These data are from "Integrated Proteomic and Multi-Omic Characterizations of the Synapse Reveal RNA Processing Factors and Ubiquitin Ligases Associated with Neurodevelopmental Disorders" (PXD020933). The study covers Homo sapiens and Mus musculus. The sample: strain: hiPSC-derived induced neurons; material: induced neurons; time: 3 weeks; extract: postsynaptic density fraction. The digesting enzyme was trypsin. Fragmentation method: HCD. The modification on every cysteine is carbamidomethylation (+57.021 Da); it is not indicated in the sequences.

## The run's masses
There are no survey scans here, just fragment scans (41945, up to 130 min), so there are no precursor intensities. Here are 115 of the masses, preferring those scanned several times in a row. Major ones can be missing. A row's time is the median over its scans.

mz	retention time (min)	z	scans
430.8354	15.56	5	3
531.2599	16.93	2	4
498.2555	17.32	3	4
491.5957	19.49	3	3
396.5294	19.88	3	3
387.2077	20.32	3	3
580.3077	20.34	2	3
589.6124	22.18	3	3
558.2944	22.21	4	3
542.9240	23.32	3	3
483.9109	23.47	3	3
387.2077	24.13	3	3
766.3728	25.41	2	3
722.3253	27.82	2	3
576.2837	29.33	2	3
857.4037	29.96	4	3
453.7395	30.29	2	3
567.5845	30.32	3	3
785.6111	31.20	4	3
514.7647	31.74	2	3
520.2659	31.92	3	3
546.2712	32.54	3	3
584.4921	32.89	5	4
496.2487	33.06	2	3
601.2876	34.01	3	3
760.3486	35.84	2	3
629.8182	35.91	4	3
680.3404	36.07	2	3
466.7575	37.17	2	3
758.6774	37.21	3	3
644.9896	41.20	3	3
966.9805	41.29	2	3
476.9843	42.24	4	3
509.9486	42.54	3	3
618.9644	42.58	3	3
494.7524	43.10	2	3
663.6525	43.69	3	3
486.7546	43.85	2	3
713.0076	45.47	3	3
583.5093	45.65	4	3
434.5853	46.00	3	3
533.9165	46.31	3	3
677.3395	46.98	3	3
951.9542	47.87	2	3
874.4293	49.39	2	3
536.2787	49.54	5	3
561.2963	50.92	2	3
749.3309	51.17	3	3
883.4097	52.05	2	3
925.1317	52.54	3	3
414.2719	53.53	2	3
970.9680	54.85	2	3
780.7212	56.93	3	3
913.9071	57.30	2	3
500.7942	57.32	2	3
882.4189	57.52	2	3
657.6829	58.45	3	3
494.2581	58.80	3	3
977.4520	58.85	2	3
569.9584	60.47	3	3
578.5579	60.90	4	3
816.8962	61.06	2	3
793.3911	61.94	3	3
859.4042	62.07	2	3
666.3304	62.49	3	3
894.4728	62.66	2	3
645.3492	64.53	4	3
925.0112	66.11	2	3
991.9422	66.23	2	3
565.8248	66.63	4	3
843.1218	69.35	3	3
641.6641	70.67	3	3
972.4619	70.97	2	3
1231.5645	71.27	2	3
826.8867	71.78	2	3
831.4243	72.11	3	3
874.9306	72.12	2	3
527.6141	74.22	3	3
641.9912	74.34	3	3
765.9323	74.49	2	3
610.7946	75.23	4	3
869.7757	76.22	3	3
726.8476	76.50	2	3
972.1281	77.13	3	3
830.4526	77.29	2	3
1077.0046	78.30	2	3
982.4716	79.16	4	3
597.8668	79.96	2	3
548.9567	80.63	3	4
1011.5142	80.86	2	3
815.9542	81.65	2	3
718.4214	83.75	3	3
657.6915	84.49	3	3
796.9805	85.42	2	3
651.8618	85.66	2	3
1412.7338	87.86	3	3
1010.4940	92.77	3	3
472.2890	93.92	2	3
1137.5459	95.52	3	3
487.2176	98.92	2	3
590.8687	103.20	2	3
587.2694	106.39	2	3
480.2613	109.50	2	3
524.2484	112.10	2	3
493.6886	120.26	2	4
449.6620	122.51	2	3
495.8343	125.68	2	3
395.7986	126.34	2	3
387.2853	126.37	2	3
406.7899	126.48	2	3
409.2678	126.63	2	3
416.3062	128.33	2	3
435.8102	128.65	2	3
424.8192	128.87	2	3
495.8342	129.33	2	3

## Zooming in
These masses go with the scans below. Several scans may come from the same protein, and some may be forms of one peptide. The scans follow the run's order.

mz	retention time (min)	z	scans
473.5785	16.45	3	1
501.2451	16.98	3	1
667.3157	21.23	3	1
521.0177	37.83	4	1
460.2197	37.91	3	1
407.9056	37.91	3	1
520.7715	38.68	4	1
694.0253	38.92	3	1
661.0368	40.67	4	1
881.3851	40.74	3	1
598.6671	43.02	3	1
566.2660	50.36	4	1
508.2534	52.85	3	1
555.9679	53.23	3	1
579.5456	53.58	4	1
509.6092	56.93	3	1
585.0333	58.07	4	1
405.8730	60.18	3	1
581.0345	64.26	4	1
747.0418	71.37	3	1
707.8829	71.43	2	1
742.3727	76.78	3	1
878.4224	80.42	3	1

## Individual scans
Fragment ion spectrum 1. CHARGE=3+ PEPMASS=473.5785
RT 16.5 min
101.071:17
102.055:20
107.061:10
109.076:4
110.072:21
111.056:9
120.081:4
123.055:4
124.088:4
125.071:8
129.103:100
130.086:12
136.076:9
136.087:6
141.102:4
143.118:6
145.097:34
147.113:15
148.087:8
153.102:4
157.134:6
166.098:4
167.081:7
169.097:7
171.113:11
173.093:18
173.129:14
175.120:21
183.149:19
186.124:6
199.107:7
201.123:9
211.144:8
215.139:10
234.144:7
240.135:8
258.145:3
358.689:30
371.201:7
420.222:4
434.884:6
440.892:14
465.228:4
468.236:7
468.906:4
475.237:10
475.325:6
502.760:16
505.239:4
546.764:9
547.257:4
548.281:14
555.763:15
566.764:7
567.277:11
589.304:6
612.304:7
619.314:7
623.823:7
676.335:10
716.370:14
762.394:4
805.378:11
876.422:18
Top candidate: TAIEKAESSNNVR - firm
Protein: Immunoglobulin superfamily member 3 (IGSF3, O75054)
Ion assignments: 102.055 -> imm E, 145.097 -> a2, 173.093 -> b2, 175.120 -> y1, 371.201 -> y3-NH3, 502.760 -> y9(2+), 567.277 -> y10(2+), 589.304 -> y5, 623.823 -> y11(2+), 676.335 -> y6, 805.378 -> y7, 876.422 -> y8

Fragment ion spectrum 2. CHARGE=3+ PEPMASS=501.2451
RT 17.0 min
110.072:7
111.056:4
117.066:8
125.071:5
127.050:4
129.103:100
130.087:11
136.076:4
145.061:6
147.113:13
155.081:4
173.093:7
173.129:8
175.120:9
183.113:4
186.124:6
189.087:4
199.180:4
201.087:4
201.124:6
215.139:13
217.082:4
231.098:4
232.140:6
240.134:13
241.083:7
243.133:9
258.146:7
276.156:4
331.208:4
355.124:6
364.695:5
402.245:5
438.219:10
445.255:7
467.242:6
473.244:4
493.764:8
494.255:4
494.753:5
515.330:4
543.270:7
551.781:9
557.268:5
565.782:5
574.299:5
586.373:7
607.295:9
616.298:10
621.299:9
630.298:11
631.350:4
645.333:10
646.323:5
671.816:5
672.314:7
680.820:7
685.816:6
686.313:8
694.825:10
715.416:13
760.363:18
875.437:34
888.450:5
Top candidate: IEENQKDAENVGR - firm
Protein: Calcium-dependent secretion activator 1 (CADPS, Q9ULU8)
Ion assignments: 175.120 -> y1, 215.139 -> a2, 232.140 -> y2, 243.133 -> b2, 331.208 -> y3, 445.255 -> y4, 557.268 -> y5-NH3, 565.782 -> y10(2+), 574.299 -> y5, 621.299 -> y11-H2O(2+), 630.298 -> y11(2+), 645.333 -> y6, 685.816 -> y12-H2O(2+), 686.313 -> y12-NH3(2+), 694.825 -> y12(2+), 760.363 -> y7, 888.450 -> y8

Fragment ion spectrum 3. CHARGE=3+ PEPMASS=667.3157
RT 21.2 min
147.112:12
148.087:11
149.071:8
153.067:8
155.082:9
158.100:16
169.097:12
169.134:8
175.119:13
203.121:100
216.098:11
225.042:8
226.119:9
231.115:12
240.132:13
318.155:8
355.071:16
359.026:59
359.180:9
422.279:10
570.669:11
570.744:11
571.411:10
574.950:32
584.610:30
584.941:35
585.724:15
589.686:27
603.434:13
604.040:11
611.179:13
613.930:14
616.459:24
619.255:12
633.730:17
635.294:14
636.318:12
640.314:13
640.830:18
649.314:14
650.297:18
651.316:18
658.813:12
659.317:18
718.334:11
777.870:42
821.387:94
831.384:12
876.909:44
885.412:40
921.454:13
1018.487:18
Top candidate: MVQSGGCSANDSREVFKK - good
Protein: Calcium-dependent secretion activator 1 (CADPS, Q9ULU8)
Ion assignments: 147.112 -> y1, 203.121 -> a2, 231.115 -> b2, 359.180 -> b3, 422.279 -> y3, 640.830 -> y11(2+), 777.870 -> y14(2+), 821.387 -> y15(2+), 876.909 -> y16-NH3(2+), 885.412 -> y16(2+)

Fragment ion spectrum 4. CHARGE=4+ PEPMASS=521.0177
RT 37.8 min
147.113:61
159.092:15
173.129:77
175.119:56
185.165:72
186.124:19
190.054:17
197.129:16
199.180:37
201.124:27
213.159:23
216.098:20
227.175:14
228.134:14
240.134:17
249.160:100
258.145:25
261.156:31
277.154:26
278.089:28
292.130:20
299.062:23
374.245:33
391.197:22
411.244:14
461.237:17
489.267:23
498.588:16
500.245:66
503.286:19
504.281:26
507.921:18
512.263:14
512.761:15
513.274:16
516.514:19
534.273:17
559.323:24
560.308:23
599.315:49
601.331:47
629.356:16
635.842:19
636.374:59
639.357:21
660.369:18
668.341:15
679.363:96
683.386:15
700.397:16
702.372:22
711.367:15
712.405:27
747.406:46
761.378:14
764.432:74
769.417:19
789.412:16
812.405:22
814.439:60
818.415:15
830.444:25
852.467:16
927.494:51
Top candidate: RVEDVLGKGWEN(deam)HVEGQK - good
Protein: Cytoplasmic dynein 1 heavy chain 1 (DYNC1H1, Q14204)
Ion assignments: 147.113 -> y1, 159.092 -> imm W, 258.145 -> y2-NH3, 461.237 -> y4, 500.245 -> b4, 507.921 -> b13(3+), 516.514 -> p-H2O(4+), 560.308 -> y5, 599.315 -> b5, 679.363 -> y6-H2O, 712.405 -> b6, 761.378 -> b13(2+), 769.417 -> b7, 812.405 -> y7

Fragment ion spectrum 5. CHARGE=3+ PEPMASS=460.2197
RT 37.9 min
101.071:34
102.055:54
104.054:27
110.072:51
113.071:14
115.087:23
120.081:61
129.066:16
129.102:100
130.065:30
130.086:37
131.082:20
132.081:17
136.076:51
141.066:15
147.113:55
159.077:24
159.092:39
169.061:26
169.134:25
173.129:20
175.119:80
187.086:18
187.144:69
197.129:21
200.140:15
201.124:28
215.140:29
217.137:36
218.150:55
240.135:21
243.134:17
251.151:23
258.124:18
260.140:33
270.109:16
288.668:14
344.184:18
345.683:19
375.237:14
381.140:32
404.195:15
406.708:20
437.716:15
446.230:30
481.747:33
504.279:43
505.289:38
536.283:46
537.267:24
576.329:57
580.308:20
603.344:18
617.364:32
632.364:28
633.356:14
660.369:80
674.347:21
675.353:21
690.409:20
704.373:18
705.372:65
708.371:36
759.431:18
Top candidate: EGTEAWEAAMKR - firm
Protein: Cytoplasmic dynein 1 heavy chain 1 (DYNC1H1, Q14204)
Ion assignments: 102.055 -> a1, 104.054 -> imm M, 159.077 -> a2, 159.092 -> imm W, 169.061 -> b2-H2O, 175.119 -> y1, 270.109 -> b3-H2O, 288.668 -> y5(2+), 344.184 -> y6-H2O(2+), 437.716 -> y7-NH3(2+), 446.230 -> y7(2+), 481.747 -> y8(2+), 505.289 -> y4, 537.267 -> y9-H2O(2+), 576.329 -> y5, 705.372 -> y6

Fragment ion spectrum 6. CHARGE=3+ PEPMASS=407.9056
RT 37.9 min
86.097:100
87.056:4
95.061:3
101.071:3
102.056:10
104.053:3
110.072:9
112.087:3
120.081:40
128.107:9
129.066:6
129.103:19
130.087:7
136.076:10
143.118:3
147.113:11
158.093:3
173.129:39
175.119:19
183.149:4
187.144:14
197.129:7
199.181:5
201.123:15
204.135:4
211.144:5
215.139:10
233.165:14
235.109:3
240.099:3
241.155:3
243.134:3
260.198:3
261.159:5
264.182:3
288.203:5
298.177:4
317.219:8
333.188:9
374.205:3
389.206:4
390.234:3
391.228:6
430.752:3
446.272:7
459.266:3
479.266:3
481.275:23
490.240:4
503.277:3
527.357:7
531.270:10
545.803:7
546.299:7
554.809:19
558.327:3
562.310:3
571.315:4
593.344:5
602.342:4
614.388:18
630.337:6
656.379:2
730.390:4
Top candidate: IFTIESTRVR - firm
Protein: Cytoplasmic dynein 1 heavy chain 1 (DYNC1H1, Q14204)
Ion assignments: 86.097 -> imm L/I, 102.056 -> imm E, 112.087 -> imm R-NH3, 120.081 -> imm F, 158.093 -> y1-NH3, 175.119 -> y1, 187.144 -> internal TI-CO, 197.129 -> internal TI-H2O, 215.139 -> internal TI, 233.165 -> a2, 243.134 -> internal IE, 261.159 -> b2, 374.205 -> y6(2+), 430.752 -> y7(2+), 481.275 -> y8(2+), 545.803 -> y9-H2O(2+), 546.299 -> y9-NH3(2+), 554.809 -> y9(2+), 730.390 -> y6-NH3

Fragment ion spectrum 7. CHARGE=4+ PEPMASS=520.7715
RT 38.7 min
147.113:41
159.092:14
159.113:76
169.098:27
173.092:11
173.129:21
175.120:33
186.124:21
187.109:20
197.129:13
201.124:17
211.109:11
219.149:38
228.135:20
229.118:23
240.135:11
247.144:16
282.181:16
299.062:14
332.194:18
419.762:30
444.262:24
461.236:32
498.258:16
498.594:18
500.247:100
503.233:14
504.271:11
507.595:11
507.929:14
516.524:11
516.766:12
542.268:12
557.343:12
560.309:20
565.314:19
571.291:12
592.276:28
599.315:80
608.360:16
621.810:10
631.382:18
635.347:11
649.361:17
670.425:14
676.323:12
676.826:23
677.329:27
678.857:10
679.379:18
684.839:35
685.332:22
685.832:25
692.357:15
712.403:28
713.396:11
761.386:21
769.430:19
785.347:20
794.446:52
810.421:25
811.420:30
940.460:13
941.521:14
Against scan 4, this peptide measures about 0.98 Da lighter. The peaks in common include that scan's b4, b5, b6, b7, y1, y4 and y5. Shifted by that mass, divided by the ion's charge: scan 4's b13(3+) to 507.595, y7 to 811.420.
Top candidate: RVEDVLGKGWENHVEGQK - firm
Protein: Cytoplasmic dynein 1 heavy chain 1 (DYNC1H1, Q14204)
Ion assignments: 147.113 -> y1, 159.092 -> imm W, 332.194 -> y3, 461.236 -> y4, 500.247 -> b4, 507.595 -> b13(3+), 507.929 -> b13(3+)+i, 560.309 -> y5, 592.276 -> y10(2+), 599.315 -> b5, 676.323 -> y12-NH3(2+), 684.839 -> y12(2+), 692.357 -> b12(2+), 712.403 -> b6, 769.430 -> b7, 810.421 -> b14(2+), 811.420 -> y7, 940.460 -> y8

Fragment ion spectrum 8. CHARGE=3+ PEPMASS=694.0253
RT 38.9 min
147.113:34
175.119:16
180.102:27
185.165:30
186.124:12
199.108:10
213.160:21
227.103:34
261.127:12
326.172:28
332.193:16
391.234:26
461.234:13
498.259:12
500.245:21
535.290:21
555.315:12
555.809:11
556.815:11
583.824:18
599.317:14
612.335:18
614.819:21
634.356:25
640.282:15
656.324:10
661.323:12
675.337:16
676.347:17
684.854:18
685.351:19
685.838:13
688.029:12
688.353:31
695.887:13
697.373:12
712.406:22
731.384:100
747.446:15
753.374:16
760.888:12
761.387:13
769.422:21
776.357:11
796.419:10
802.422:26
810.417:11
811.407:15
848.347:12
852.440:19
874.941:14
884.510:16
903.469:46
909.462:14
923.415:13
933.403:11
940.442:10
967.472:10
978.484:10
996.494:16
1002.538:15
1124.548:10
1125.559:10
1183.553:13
The same neutral mass as scan 7, in a different charge state and at about the same time. Recurring here: that scan's b6, b7, b14(2+), y1, y3, y4, y7 and y8.
Top candidate: RVEDVLGKGWENHVEGQK - firm
Protein: Cytoplasmic dynein 1 heavy chain 1 (DYNC1H1, Q14204)
Ion assignments: 147.113 -> y1, 332.193 -> y3, 461.234 -> y4, 500.245 -> b4, 599.317 -> b5, 656.324 -> y11(2+), 688.029 -> p-H2O(3+), 688.353 -> p-NH3(3+), 697.373 -> y6, 712.406 -> b6, 760.888 -> b13(2+), 761.387 -> b13(2+)+i, 769.422 -> b7, 810.417 -> b14(2+), 811.407 -> y7, 874.941 -> b15(2+), 923.415 -> y8-NH3, 940.442 -> y8, 967.472 -> b17(2+), 1183.553 -> y10
Probable co-eluting peptide: YGGPQHIVGSPFK, 2+, precursor 693.86. Ions: 391.234 -> y3, 535.290 -> y5, 634.356 -> y6, 640.282 -> b6, 747.446 -> y7, 753.374 -> b7, 852.440 -> b8, 909.462 -> b9, 996.494 -> b10

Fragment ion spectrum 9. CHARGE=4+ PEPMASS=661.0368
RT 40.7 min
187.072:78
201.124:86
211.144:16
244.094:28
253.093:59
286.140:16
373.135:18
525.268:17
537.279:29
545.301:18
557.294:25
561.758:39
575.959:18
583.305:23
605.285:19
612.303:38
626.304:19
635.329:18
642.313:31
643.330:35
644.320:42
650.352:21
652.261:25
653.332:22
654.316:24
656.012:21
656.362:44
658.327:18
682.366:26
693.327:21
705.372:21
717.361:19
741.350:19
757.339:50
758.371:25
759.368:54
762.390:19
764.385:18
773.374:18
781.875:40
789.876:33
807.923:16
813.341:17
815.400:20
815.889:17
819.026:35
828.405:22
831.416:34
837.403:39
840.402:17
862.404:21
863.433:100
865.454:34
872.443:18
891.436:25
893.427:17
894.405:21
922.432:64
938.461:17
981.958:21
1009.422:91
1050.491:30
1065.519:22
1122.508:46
Top candidate: DAGEYECHTPSTDKQYFGSYSAK - good
Protein: Immunoglobulin superfamily member 3 (IGSF3, O75054)
Ion assignments: 187.072 -> b2, 201.124 -> y2-NH3, 244.094 -> b3, 286.140 -> internal TPS, 373.135 -> b4, 612.303 -> y6, 741.350 -> y13(2+), 759.368 -> y7, 789.876 -> y14(2+), 819.026 -> y21(3+), 840.402 -> y15(2+), 922.432 -> y8, 1050.491 -> y9

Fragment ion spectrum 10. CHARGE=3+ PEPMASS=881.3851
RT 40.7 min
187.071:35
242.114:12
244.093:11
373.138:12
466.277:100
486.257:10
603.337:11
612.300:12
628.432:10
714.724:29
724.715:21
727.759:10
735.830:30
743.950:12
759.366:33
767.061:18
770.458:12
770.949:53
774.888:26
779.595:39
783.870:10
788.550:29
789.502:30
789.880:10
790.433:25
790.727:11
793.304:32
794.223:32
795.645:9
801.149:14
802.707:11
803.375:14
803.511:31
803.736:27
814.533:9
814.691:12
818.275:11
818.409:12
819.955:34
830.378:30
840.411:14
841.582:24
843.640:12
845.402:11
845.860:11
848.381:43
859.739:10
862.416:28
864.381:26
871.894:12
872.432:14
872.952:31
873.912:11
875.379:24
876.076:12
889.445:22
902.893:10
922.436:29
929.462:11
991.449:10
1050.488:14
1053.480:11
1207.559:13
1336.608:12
Top candidate: DAGEYECHTPSTDKQYFGSYSAK as its M+1 isotope - good
Protein: Immunoglobulin superfamily member 3 (IGSF3, O75054)
Ion assignments: 187.071 -> b2, 244.093 -> b3, 373.138 -> b4, 612.300 -> y6, 759.366 -> y7, 789.880 -> y14(2+), 840.411 -> y15(2+), 875.379 -> p-NH3(3+), 922.436 -> y8, 1050.488 -> y9, 1053.480 -> y18(2+)

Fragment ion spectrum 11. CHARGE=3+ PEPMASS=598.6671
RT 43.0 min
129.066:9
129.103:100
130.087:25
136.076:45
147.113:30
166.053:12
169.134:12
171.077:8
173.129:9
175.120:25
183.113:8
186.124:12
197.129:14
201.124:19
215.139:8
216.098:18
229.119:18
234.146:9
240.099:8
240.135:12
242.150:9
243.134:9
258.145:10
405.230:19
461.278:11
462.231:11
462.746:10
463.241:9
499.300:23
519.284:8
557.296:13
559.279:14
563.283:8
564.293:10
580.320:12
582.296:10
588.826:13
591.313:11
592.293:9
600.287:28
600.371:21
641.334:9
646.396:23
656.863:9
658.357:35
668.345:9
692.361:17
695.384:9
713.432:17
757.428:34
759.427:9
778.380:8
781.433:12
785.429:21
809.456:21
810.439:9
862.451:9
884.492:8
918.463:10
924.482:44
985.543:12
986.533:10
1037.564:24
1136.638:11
Top candidate: KEFGPVVIDYGKVQSK - firm
Protein: Cytoplasmic dynein 1 heavy chain 1 (DYNC1H1, Q14204)
Ion assignments: 129.103 -> y1-H2O, 130.087 -> y1-NH3, 136.076 -> imm Y, 147.113 -> y1, 169.134 -> internal PV-CO, 186.124 -> internal GK, 197.129 -> internal PV, 201.124 -> internal ID-CO, 216.098 -> internal QS, 229.119 -> internal ID, 234.146 -> y2, 240.135 -> b2-H2O, 258.145 -> b2, 405.230 -> y7(2+), 461.278 -> y4, 462.231 -> b4, 462.746 -> y8(2+), 519.284 -> y9(2+), 559.279 -> b5, 641.334 -> b6-NH3, 646.396 -> y6, 658.357 -> b6, 695.384 -> y13(2+), 757.428 -> b7, 809.456 -> y7, 924.482 -> y8, 985.543 -> b9, 1037.564 -> y9, 1136.638 -> y10

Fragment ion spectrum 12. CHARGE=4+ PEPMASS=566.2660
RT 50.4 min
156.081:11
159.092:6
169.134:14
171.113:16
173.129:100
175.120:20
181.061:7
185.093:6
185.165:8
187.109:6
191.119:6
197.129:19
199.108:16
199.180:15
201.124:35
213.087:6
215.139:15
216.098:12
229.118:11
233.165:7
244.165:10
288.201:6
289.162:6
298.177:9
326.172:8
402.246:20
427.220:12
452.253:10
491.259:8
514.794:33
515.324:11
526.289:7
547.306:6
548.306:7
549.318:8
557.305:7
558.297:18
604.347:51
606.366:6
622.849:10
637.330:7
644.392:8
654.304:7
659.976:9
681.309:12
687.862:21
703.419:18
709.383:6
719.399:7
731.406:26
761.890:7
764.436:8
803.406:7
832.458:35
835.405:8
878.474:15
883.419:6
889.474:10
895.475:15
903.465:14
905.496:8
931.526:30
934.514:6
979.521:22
Top candidate: SLETCM(ox)YDHKTFSEILNR as its M+2 isotope - firm
Protein: Cytoplasmic dynein 1 heavy chain 1 (DYNC1H1, Q14204)
Ion assignments: 173.129 -> a2, 175.120 -> y1, 201.124 -> b2, 289.162 -> y2, 402.246 -> y3, 731.406 -> y6, 761.890 -> y12(2+), 803.406 -> y13-CH4SO(2+), 835.405 -> y13(2+), 878.474 -> y7, 979.521 -> y8

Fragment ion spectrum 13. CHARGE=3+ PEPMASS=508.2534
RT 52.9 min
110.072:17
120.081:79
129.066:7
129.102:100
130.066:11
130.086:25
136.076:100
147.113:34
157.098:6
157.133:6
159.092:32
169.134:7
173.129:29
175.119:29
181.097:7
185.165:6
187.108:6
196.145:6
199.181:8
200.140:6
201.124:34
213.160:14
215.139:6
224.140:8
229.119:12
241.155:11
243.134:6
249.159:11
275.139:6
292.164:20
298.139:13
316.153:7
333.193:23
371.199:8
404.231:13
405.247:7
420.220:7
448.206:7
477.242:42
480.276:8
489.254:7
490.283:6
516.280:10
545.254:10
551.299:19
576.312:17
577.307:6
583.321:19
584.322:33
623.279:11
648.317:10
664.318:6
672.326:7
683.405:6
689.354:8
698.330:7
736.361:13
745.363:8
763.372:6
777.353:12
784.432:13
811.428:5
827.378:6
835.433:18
Top candidate: YKLYQEM(ox)FAWK - firm
Protein: Cytoplasmic dynein 1 heavy chain 1 (DYNC1H1, Q14204)
Ion assignments: 120.081 -> imm F, 129.102 -> y1-H2O, 130.086 -> y1-NH3, 136.076 -> imm Y, 147.113 -> y1, 159.092 -> imm W, 275.139 -> b2-NH3, 292.164 -> b2, 333.193 -> y2, 404.231 -> y3, 405.247 -> b3, 551.299 -> y4, 698.330 -> y5, 827.378 -> y6

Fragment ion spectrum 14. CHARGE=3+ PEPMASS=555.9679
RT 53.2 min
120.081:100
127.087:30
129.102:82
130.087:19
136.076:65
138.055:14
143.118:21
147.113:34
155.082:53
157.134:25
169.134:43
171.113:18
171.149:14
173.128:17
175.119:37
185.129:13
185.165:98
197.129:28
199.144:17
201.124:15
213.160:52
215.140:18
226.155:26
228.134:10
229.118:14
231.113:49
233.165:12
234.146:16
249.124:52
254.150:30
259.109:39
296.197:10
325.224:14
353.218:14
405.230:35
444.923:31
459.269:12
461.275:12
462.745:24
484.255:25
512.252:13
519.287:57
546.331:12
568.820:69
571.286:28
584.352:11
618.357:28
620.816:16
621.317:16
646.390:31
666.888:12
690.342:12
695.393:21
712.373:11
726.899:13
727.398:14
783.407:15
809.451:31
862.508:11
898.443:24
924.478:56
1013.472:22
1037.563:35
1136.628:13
Against scan 11, the neutral mass is about 128.10 Da lighter. Recurring here: scan 11's y7, y7(2+), y8, y8(2+), y9, y9(2+), y10 and y13(2+).
Top candidate: EFGPVVIDYGKVQSK - firm
Protein: Cytoplasmic dynein 1 heavy chain 1 (DYNC1H1, Q14204)
Ion assignments: 120.081 -> imm F, 127.087 -> internal GP-CO, 129.102 -> y1-H2O, 130.087 -> y1-NH3, 136.076 -> imm Y, 147.113 -> y1, 155.082 -> internal GP, 169.134 -> internal PV-CO, 171.149 -> internal VV-CO, 185.165 -> internal VI-CO, 197.129 -> internal PV, 199.144 -> internal VV, 201.124 -> internal ID-CO, 213.160 -> internal VI, 228.134 -> internal VQ, 229.118 -> internal ID, 234.146 -> y2, 249.124 -> a2, 254.150 -> internal GPV, 259.109 -> b2-H2O, 296.197 -> internal PVV, 353.218 -> internal GPVV, 405.230 -> y7(2+), 444.923 -> y12(3+), 461.275 -> y4, 462.745 -> y8(2+), 512.252 -> b5-H2O, 519.287 -> y9(2+), 568.820 -> y10(2+), 618.357 -> y11(2+), 646.390 -> y6, 666.888 -> y12(2+), 695.393 -> y13(2+), 809.451 -> y7, 924.478 -> y8, 1037.563 -> y9, 1136.628 -> y10

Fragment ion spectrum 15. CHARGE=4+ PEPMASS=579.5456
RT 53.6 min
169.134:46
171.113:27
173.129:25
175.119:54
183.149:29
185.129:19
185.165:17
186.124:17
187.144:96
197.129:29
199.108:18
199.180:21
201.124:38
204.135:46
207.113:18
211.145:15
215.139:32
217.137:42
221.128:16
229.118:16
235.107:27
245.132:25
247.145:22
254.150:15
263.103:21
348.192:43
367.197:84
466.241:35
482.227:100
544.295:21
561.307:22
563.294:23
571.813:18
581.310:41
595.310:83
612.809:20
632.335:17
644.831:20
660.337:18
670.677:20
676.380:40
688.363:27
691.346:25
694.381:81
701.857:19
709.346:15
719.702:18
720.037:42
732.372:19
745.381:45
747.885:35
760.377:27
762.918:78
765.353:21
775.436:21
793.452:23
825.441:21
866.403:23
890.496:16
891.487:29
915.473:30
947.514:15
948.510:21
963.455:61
Top candidate: GTFDNAETKKEFGPVVIDYGK - firm
Protein: Cytoplasmic dynein 1 heavy chain 1 (DYNC1H1, Q14204)
Ion assignments: 186.124 -> y2-H2O, 204.135 -> y2, 254.150 -> internal GPV, 367.197 -> y3, 482.227 -> y4, 595.310 -> y5, 632.335 -> y17(3+), 670.677 -> y18(3+), 694.381 -> y6, 719.702 -> y19(3+), 720.037 -> y19(3+)+i, 775.436 -> y7-H2O, 793.452 -> y7, 890.496 -> y8, 947.514 -> y9

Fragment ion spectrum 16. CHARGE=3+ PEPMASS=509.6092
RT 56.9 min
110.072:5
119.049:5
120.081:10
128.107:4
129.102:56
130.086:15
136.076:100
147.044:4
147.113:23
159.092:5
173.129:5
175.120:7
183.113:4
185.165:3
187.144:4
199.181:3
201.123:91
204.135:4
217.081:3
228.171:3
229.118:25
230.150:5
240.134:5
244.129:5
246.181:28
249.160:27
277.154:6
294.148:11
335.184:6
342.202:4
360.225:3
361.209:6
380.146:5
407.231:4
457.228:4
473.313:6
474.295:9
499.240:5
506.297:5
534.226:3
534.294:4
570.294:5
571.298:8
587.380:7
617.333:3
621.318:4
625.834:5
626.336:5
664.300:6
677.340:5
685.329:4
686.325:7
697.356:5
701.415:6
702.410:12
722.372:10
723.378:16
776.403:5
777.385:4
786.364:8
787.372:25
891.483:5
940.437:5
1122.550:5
Top candidate: EKKYFEDIEVVK - firm
Protein: Putative coiled-coil domain-containing protein 144C (CCDC144CP, Q8IYA2)
Ion assignments: 120.081 -> imm F, 129.102 -> y1-H2O, 130.086 -> y1-NH3, 136.076 -> imm Y, 147.113 -> y1, 173.129 -> y3(2+), 228.171 -> y2-H2O, 230.150 -> a2, 240.134 -> b2-H2O, 246.181 -> y2, 342.202 -> internal IEV, 457.228 -> internal DIEV, 474.295 -> y4, 571.298 -> y9(2+), 587.380 -> y5, 626.336 -> y10-H2O(2+), 702.410 -> y6, 940.437 -> b7
Probable co-eluting peptide: YLKEYQDLLNVK, 3+, precursor 509.28. Ions: 277.154 -> b2, 360.225 -> y3, 473.313 -> y4, 534.294 -> b4, 697.356 -> b5

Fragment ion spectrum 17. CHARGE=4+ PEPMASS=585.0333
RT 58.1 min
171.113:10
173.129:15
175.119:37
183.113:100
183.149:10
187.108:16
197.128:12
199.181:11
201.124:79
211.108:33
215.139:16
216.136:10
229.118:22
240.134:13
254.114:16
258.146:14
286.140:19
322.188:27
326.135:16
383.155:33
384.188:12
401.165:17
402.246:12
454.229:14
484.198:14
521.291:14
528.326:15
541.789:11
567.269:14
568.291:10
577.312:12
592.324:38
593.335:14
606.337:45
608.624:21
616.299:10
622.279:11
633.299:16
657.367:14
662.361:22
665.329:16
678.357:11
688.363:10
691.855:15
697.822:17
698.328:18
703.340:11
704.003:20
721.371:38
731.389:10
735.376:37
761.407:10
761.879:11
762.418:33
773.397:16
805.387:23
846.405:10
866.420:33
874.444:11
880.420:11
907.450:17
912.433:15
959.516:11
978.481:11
Top candidate: EVDGLDVSKEGTEAWEAAM(ox)KR - firm
Protein: Cytoplasmic dynein 1 heavy chain 1 (DYNC1H1, Q14204)
Ion assignments: 175.119 -> y1, 201.124 -> a2, 211.108 -> b2-H2O, 229.118 -> b2, 286.140 -> internal DGL, 326.135 -> b3-H2O, 383.155 -> b4-H2O, 401.165 -> b4, 454.229 -> y7(2+), 521.291 -> y4, 528.326 -> y5-CH4SO, 592.324 -> y5, 608.624 -> y16(3+), 633.299 -> y11(2+), 657.367 -> y6-CH4SO, 665.329 -> y18(3+), 697.822 -> y12(2+), 698.328 -> y12(2+)+i, 721.371 -> y6, 761.879 -> y13(2+), 805.387 -> y14(2+), 846.405 -> y15-NH3(2+), 907.450 -> y7, 912.433 -> y16(2+), 978.481 -> y8

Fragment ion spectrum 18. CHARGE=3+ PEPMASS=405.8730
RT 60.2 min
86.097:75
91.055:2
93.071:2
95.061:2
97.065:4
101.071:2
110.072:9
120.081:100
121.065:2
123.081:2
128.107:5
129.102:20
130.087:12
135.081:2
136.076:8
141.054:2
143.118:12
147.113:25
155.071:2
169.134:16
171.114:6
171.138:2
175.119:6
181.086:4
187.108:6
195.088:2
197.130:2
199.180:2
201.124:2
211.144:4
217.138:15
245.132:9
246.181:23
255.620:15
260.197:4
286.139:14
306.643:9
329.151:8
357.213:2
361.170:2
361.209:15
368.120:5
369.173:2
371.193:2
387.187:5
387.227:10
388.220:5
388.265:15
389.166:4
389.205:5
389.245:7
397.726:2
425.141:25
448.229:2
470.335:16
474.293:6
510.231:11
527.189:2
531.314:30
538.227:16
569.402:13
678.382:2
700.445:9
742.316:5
Top candidate: DDHGLFGLDVK - firm
Protein: Protocadherin-17 (PCDH17, O14917)
Ion assignments: 86.097 -> imm L/I, 110.072 -> imm H, 120.081 -> imm F, 129.102 -> y1-H2O, 130.087 -> y1-NH3, 143.118 -> internal GL-CO, 147.113 -> y1, 171.114 -> internal GL, 195.088 -> internal HG, 246.181 -> y2, 286.139 -> internal GLD, 361.209 -> y3, 368.120 -> b3, 387.227 -> y7-H2O(2+), 425.141 -> b4, 474.293 -> y4, 510.231 -> a5, 531.314 -> y5, 538.227 -> b5, 678.382 -> y6, 742.316 -> b7

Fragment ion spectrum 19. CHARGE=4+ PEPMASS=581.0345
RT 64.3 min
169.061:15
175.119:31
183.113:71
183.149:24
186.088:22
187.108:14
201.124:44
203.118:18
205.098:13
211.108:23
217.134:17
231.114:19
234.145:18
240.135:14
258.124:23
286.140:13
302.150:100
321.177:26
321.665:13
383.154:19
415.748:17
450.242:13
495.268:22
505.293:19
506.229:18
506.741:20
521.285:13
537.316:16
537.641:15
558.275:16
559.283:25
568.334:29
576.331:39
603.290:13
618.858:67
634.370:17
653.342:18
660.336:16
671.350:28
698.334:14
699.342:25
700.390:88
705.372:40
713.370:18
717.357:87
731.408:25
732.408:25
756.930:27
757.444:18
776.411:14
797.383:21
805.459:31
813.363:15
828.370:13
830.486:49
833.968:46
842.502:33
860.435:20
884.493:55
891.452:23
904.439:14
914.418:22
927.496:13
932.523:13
Against scan 17, the neutral mass is about 16.00 Da lighter. The peaks in common include scan 17's y1. Moved by the same mass, divided by the ion's charge: that scan's y4 to 505.293, y5 to 576.331, y6 to 705.372, y7 to 891.452, y14(2+) to 797.383.
Top candidate: EVDGLDVSKEGTEAWEAAMKR - good
Protein: Cytoplasmic dynein 1 heavy chain 1 (DYNC1H1, Q14204)
Ion assignments: 175.119 -> y1, 201.124 -> a2, 211.108 -> b2-H2O, 383.154 -> b4-H2O, 505.293 -> y4, 576.331 -> y5, 603.290 -> y16(3+), 698.334 -> y19(3+), 705.372 -> y6, 797.383 -> y14(2+), 891.452 -> y7, 904.439 -> y16(2+)

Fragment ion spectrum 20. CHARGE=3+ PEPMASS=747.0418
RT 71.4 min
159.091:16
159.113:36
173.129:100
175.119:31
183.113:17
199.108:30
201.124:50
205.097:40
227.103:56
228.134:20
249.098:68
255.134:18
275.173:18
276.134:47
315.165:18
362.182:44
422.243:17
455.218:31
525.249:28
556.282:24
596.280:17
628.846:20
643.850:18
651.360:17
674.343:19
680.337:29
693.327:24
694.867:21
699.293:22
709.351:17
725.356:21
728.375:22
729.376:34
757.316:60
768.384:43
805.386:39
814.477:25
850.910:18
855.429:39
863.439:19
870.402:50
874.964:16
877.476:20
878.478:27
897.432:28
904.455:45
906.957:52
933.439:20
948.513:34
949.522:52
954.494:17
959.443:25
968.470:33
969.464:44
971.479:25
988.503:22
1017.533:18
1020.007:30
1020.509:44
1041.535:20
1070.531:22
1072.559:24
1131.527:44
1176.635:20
Top candidate: SLPEIDGLSKETVLSSW(diox)M(ox)AK - speculative
Protein: Calcium-dependent secretion activator 1 (CADPS, Q9ULU8), if the peptide is right
Ion assignments: 159.091 -> imm W, 173.129 -> a2, 183.113 -> b2-H2O, 201.124 -> b2, 680.337 -> y18(3+), 757.316 -> y6, 870.402 -> y7, 874.964 -> y16-CH4SO(2+), 906.957 -> y16(2+), 969.464 -> y8, 971.479 -> y17(2+), 1020.007 -> y18(2+), 1020.509 -> y18(2+)+i, 1070.531 -> y9

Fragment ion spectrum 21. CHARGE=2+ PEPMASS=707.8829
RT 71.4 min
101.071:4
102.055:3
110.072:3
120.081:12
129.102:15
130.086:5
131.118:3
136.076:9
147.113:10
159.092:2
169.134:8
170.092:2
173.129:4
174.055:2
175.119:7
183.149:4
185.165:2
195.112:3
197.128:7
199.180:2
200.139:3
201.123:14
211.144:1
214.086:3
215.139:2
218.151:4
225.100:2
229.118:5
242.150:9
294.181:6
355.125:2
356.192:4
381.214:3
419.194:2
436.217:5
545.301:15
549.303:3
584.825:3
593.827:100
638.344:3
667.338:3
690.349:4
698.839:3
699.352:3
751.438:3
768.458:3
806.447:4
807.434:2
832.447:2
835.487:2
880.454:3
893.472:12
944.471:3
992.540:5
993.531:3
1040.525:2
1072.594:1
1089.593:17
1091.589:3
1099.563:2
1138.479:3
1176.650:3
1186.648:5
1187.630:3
Top candidate: DLPPVSGSIIW(diox)AK - good
Protein: Cytoplasmic dynein 1 heavy chain 1 (DYNC1H1, Q14204)
Ion assignments: 129.102 -> y1-H2O, 130.086 -> y1-NH3, 147.113 -> y1, 159.092 -> imm W, 169.134 -> internal PV-CO, 183.149 -> internal LP-CO, 195.112 -> internal PP, 197.128 -> internal PV, 200.139 -> y2-H2O, 201.123 -> a2, 211.144 -> internal LP, 218.151 -> y2, 229.118 -> b2, 294.181 -> internal PPV, 381.214 -> internal PPVS, 419.194 -> y3-NH3, 436.217 -> y3, 545.301 -> y10(2+), 549.303 -> y4, 584.825 -> y11-H2O(2+), 593.827 -> y11(2+), 806.447 -> y7, 893.472 -> y8, 992.540 -> y9, 1089.593 -> y10, 1186.648 -> y11

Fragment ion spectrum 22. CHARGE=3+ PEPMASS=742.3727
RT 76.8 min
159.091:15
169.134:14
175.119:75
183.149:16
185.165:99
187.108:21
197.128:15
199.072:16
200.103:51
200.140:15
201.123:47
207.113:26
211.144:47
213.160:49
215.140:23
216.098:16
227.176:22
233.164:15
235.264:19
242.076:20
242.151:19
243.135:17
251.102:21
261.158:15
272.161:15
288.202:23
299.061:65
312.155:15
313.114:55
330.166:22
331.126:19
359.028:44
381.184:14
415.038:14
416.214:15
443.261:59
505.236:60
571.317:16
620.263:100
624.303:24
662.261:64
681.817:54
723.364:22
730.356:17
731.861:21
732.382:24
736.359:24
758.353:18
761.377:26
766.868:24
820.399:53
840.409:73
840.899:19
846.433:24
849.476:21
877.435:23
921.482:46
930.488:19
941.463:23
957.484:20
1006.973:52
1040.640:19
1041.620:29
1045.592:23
Top candidate: VIMELFDNDQVGKDEFLGR - fair
Protein: Myoferlin (MYOF, Q9NZM1), if the peptide is right
Ion assignments: 175.119 -> y1, 185.165 -> a2, 213.160 -> b2, 736.359 -> y6, 820.399 -> y14(2+), 846.433 -> y7-H2O, 921.482 -> y8, 941.463 -> y16(2+), 1006.973 -> y17(2+)

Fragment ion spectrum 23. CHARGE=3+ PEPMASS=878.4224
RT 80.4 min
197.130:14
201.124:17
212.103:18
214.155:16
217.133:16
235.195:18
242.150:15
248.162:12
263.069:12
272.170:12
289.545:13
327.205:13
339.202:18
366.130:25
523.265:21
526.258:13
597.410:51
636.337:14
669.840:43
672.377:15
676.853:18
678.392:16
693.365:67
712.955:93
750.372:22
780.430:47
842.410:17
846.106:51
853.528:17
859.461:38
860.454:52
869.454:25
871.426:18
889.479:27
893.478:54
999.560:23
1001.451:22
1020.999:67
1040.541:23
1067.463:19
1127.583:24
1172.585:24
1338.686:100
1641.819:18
Top candidate: SSFGGVQM(ox)EQVQPNSFSLGIFNSR as its M+1 isotope - good
Protein: Immunoglobulin superfamily member 3 (IGSF3, O75054)
Ion assignments: 523.265 -> y4, 636.337 -> y5, 669.840 -> y12(2+), 693.365 -> y6, 893.478 -> y8, 1040.541 -> y9, 1067.463 -> b10, 1127.583 -> y10, 1338.686 -> y12

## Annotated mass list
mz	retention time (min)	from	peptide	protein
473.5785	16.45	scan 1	TAIEKAESSNNVR	IGSF3
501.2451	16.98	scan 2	IEENQKDAENVGR	CADPS
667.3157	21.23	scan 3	MVQSGGCSANDSREVFKK	CADPS
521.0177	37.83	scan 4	RVEDVLGKGWEN(deam)HVEGQK	DYNC1H1
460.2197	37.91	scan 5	EGTEAWEAAMKR	DYNC1H1
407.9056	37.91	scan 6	IFTIESTRVR	DYNC1H1
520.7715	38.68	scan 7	RVEDVLGKGWENHVEGQK	DYNC1H1
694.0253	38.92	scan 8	RVEDVLGKGWENHVEGQK	DYNC1H1
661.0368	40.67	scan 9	DAGEYECHTPSTDKQYFGSYSAK	IGSF3
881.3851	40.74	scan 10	DAGEYECHTPSTDKQYFGSYSAK as its M+1 isotope	IGSF3
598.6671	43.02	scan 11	KEFGPVVIDYGKVQSK	DYNC1H1
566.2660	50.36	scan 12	SLETCM(ox)YDHKTFSEILNR as its M+2 isotope	DYNC1H1
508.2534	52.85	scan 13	YKLYQEM(ox)FAWK	DYNC1H1
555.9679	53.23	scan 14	EFGPVVIDYGKVQSK	DYNC1H1
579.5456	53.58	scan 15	GTFDNAETKKEFGPVVIDYGK	DYNC1H1
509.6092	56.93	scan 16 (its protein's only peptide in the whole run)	EKKYFEDIEVVK	CCDC144CP (rests on one peptide)
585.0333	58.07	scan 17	EVDGLDVSKEGTEAWEAAM(ox)KR	DYNC1H1
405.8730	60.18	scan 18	DDHGLFGLDVK	PCDH17
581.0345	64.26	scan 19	EVDGLDVSKEGTEAWEAAMKR	DYNC1H1
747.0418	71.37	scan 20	SLPEIDGLSKETVLSSW(diox)M(ox)AK (only a guess)	CADPS, if the peptide is right
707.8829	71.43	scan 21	DLPPVSGSIIW(diox)AK	DYNC1H1
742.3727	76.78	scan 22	VIMELFDNDQVGKDEFLGR (uncertain)	MYOF, if the peptide is right
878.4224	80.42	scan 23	SSFGGVQM(ox)EQVQPNSFSLGIFNSR as its M+1 isotope	IGSF3

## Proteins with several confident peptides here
- Scans 1, 9, 10 and 23: 3 peptides of Immunoglobulin superfamily member 3 (IGSF3, O75054). These scans cover residues 114-136, 479-502 and 617-629 of its 1194 residues.
- Scans 2 and 3: 2 peptides of Calcium-dependent secretion activator 1 (CADPS, Q9ULU8). These scans cover residues 196-213 and 859-871 of its 1353 residues. Scan 20 may belong here too.
- Scans 4, 5, 6, 7, 8, 11, 12, 13, 14, 15, 17, 19 and 21: 10 peptides of Cytoplasmic dynein 1 heavy chain 1 (DYNC1H1, Q14204). These scans cover residues 532-552, 640-652, 664-681, 717-726, 863-880, 980-990 and 1091-1115 of its 4646 residues.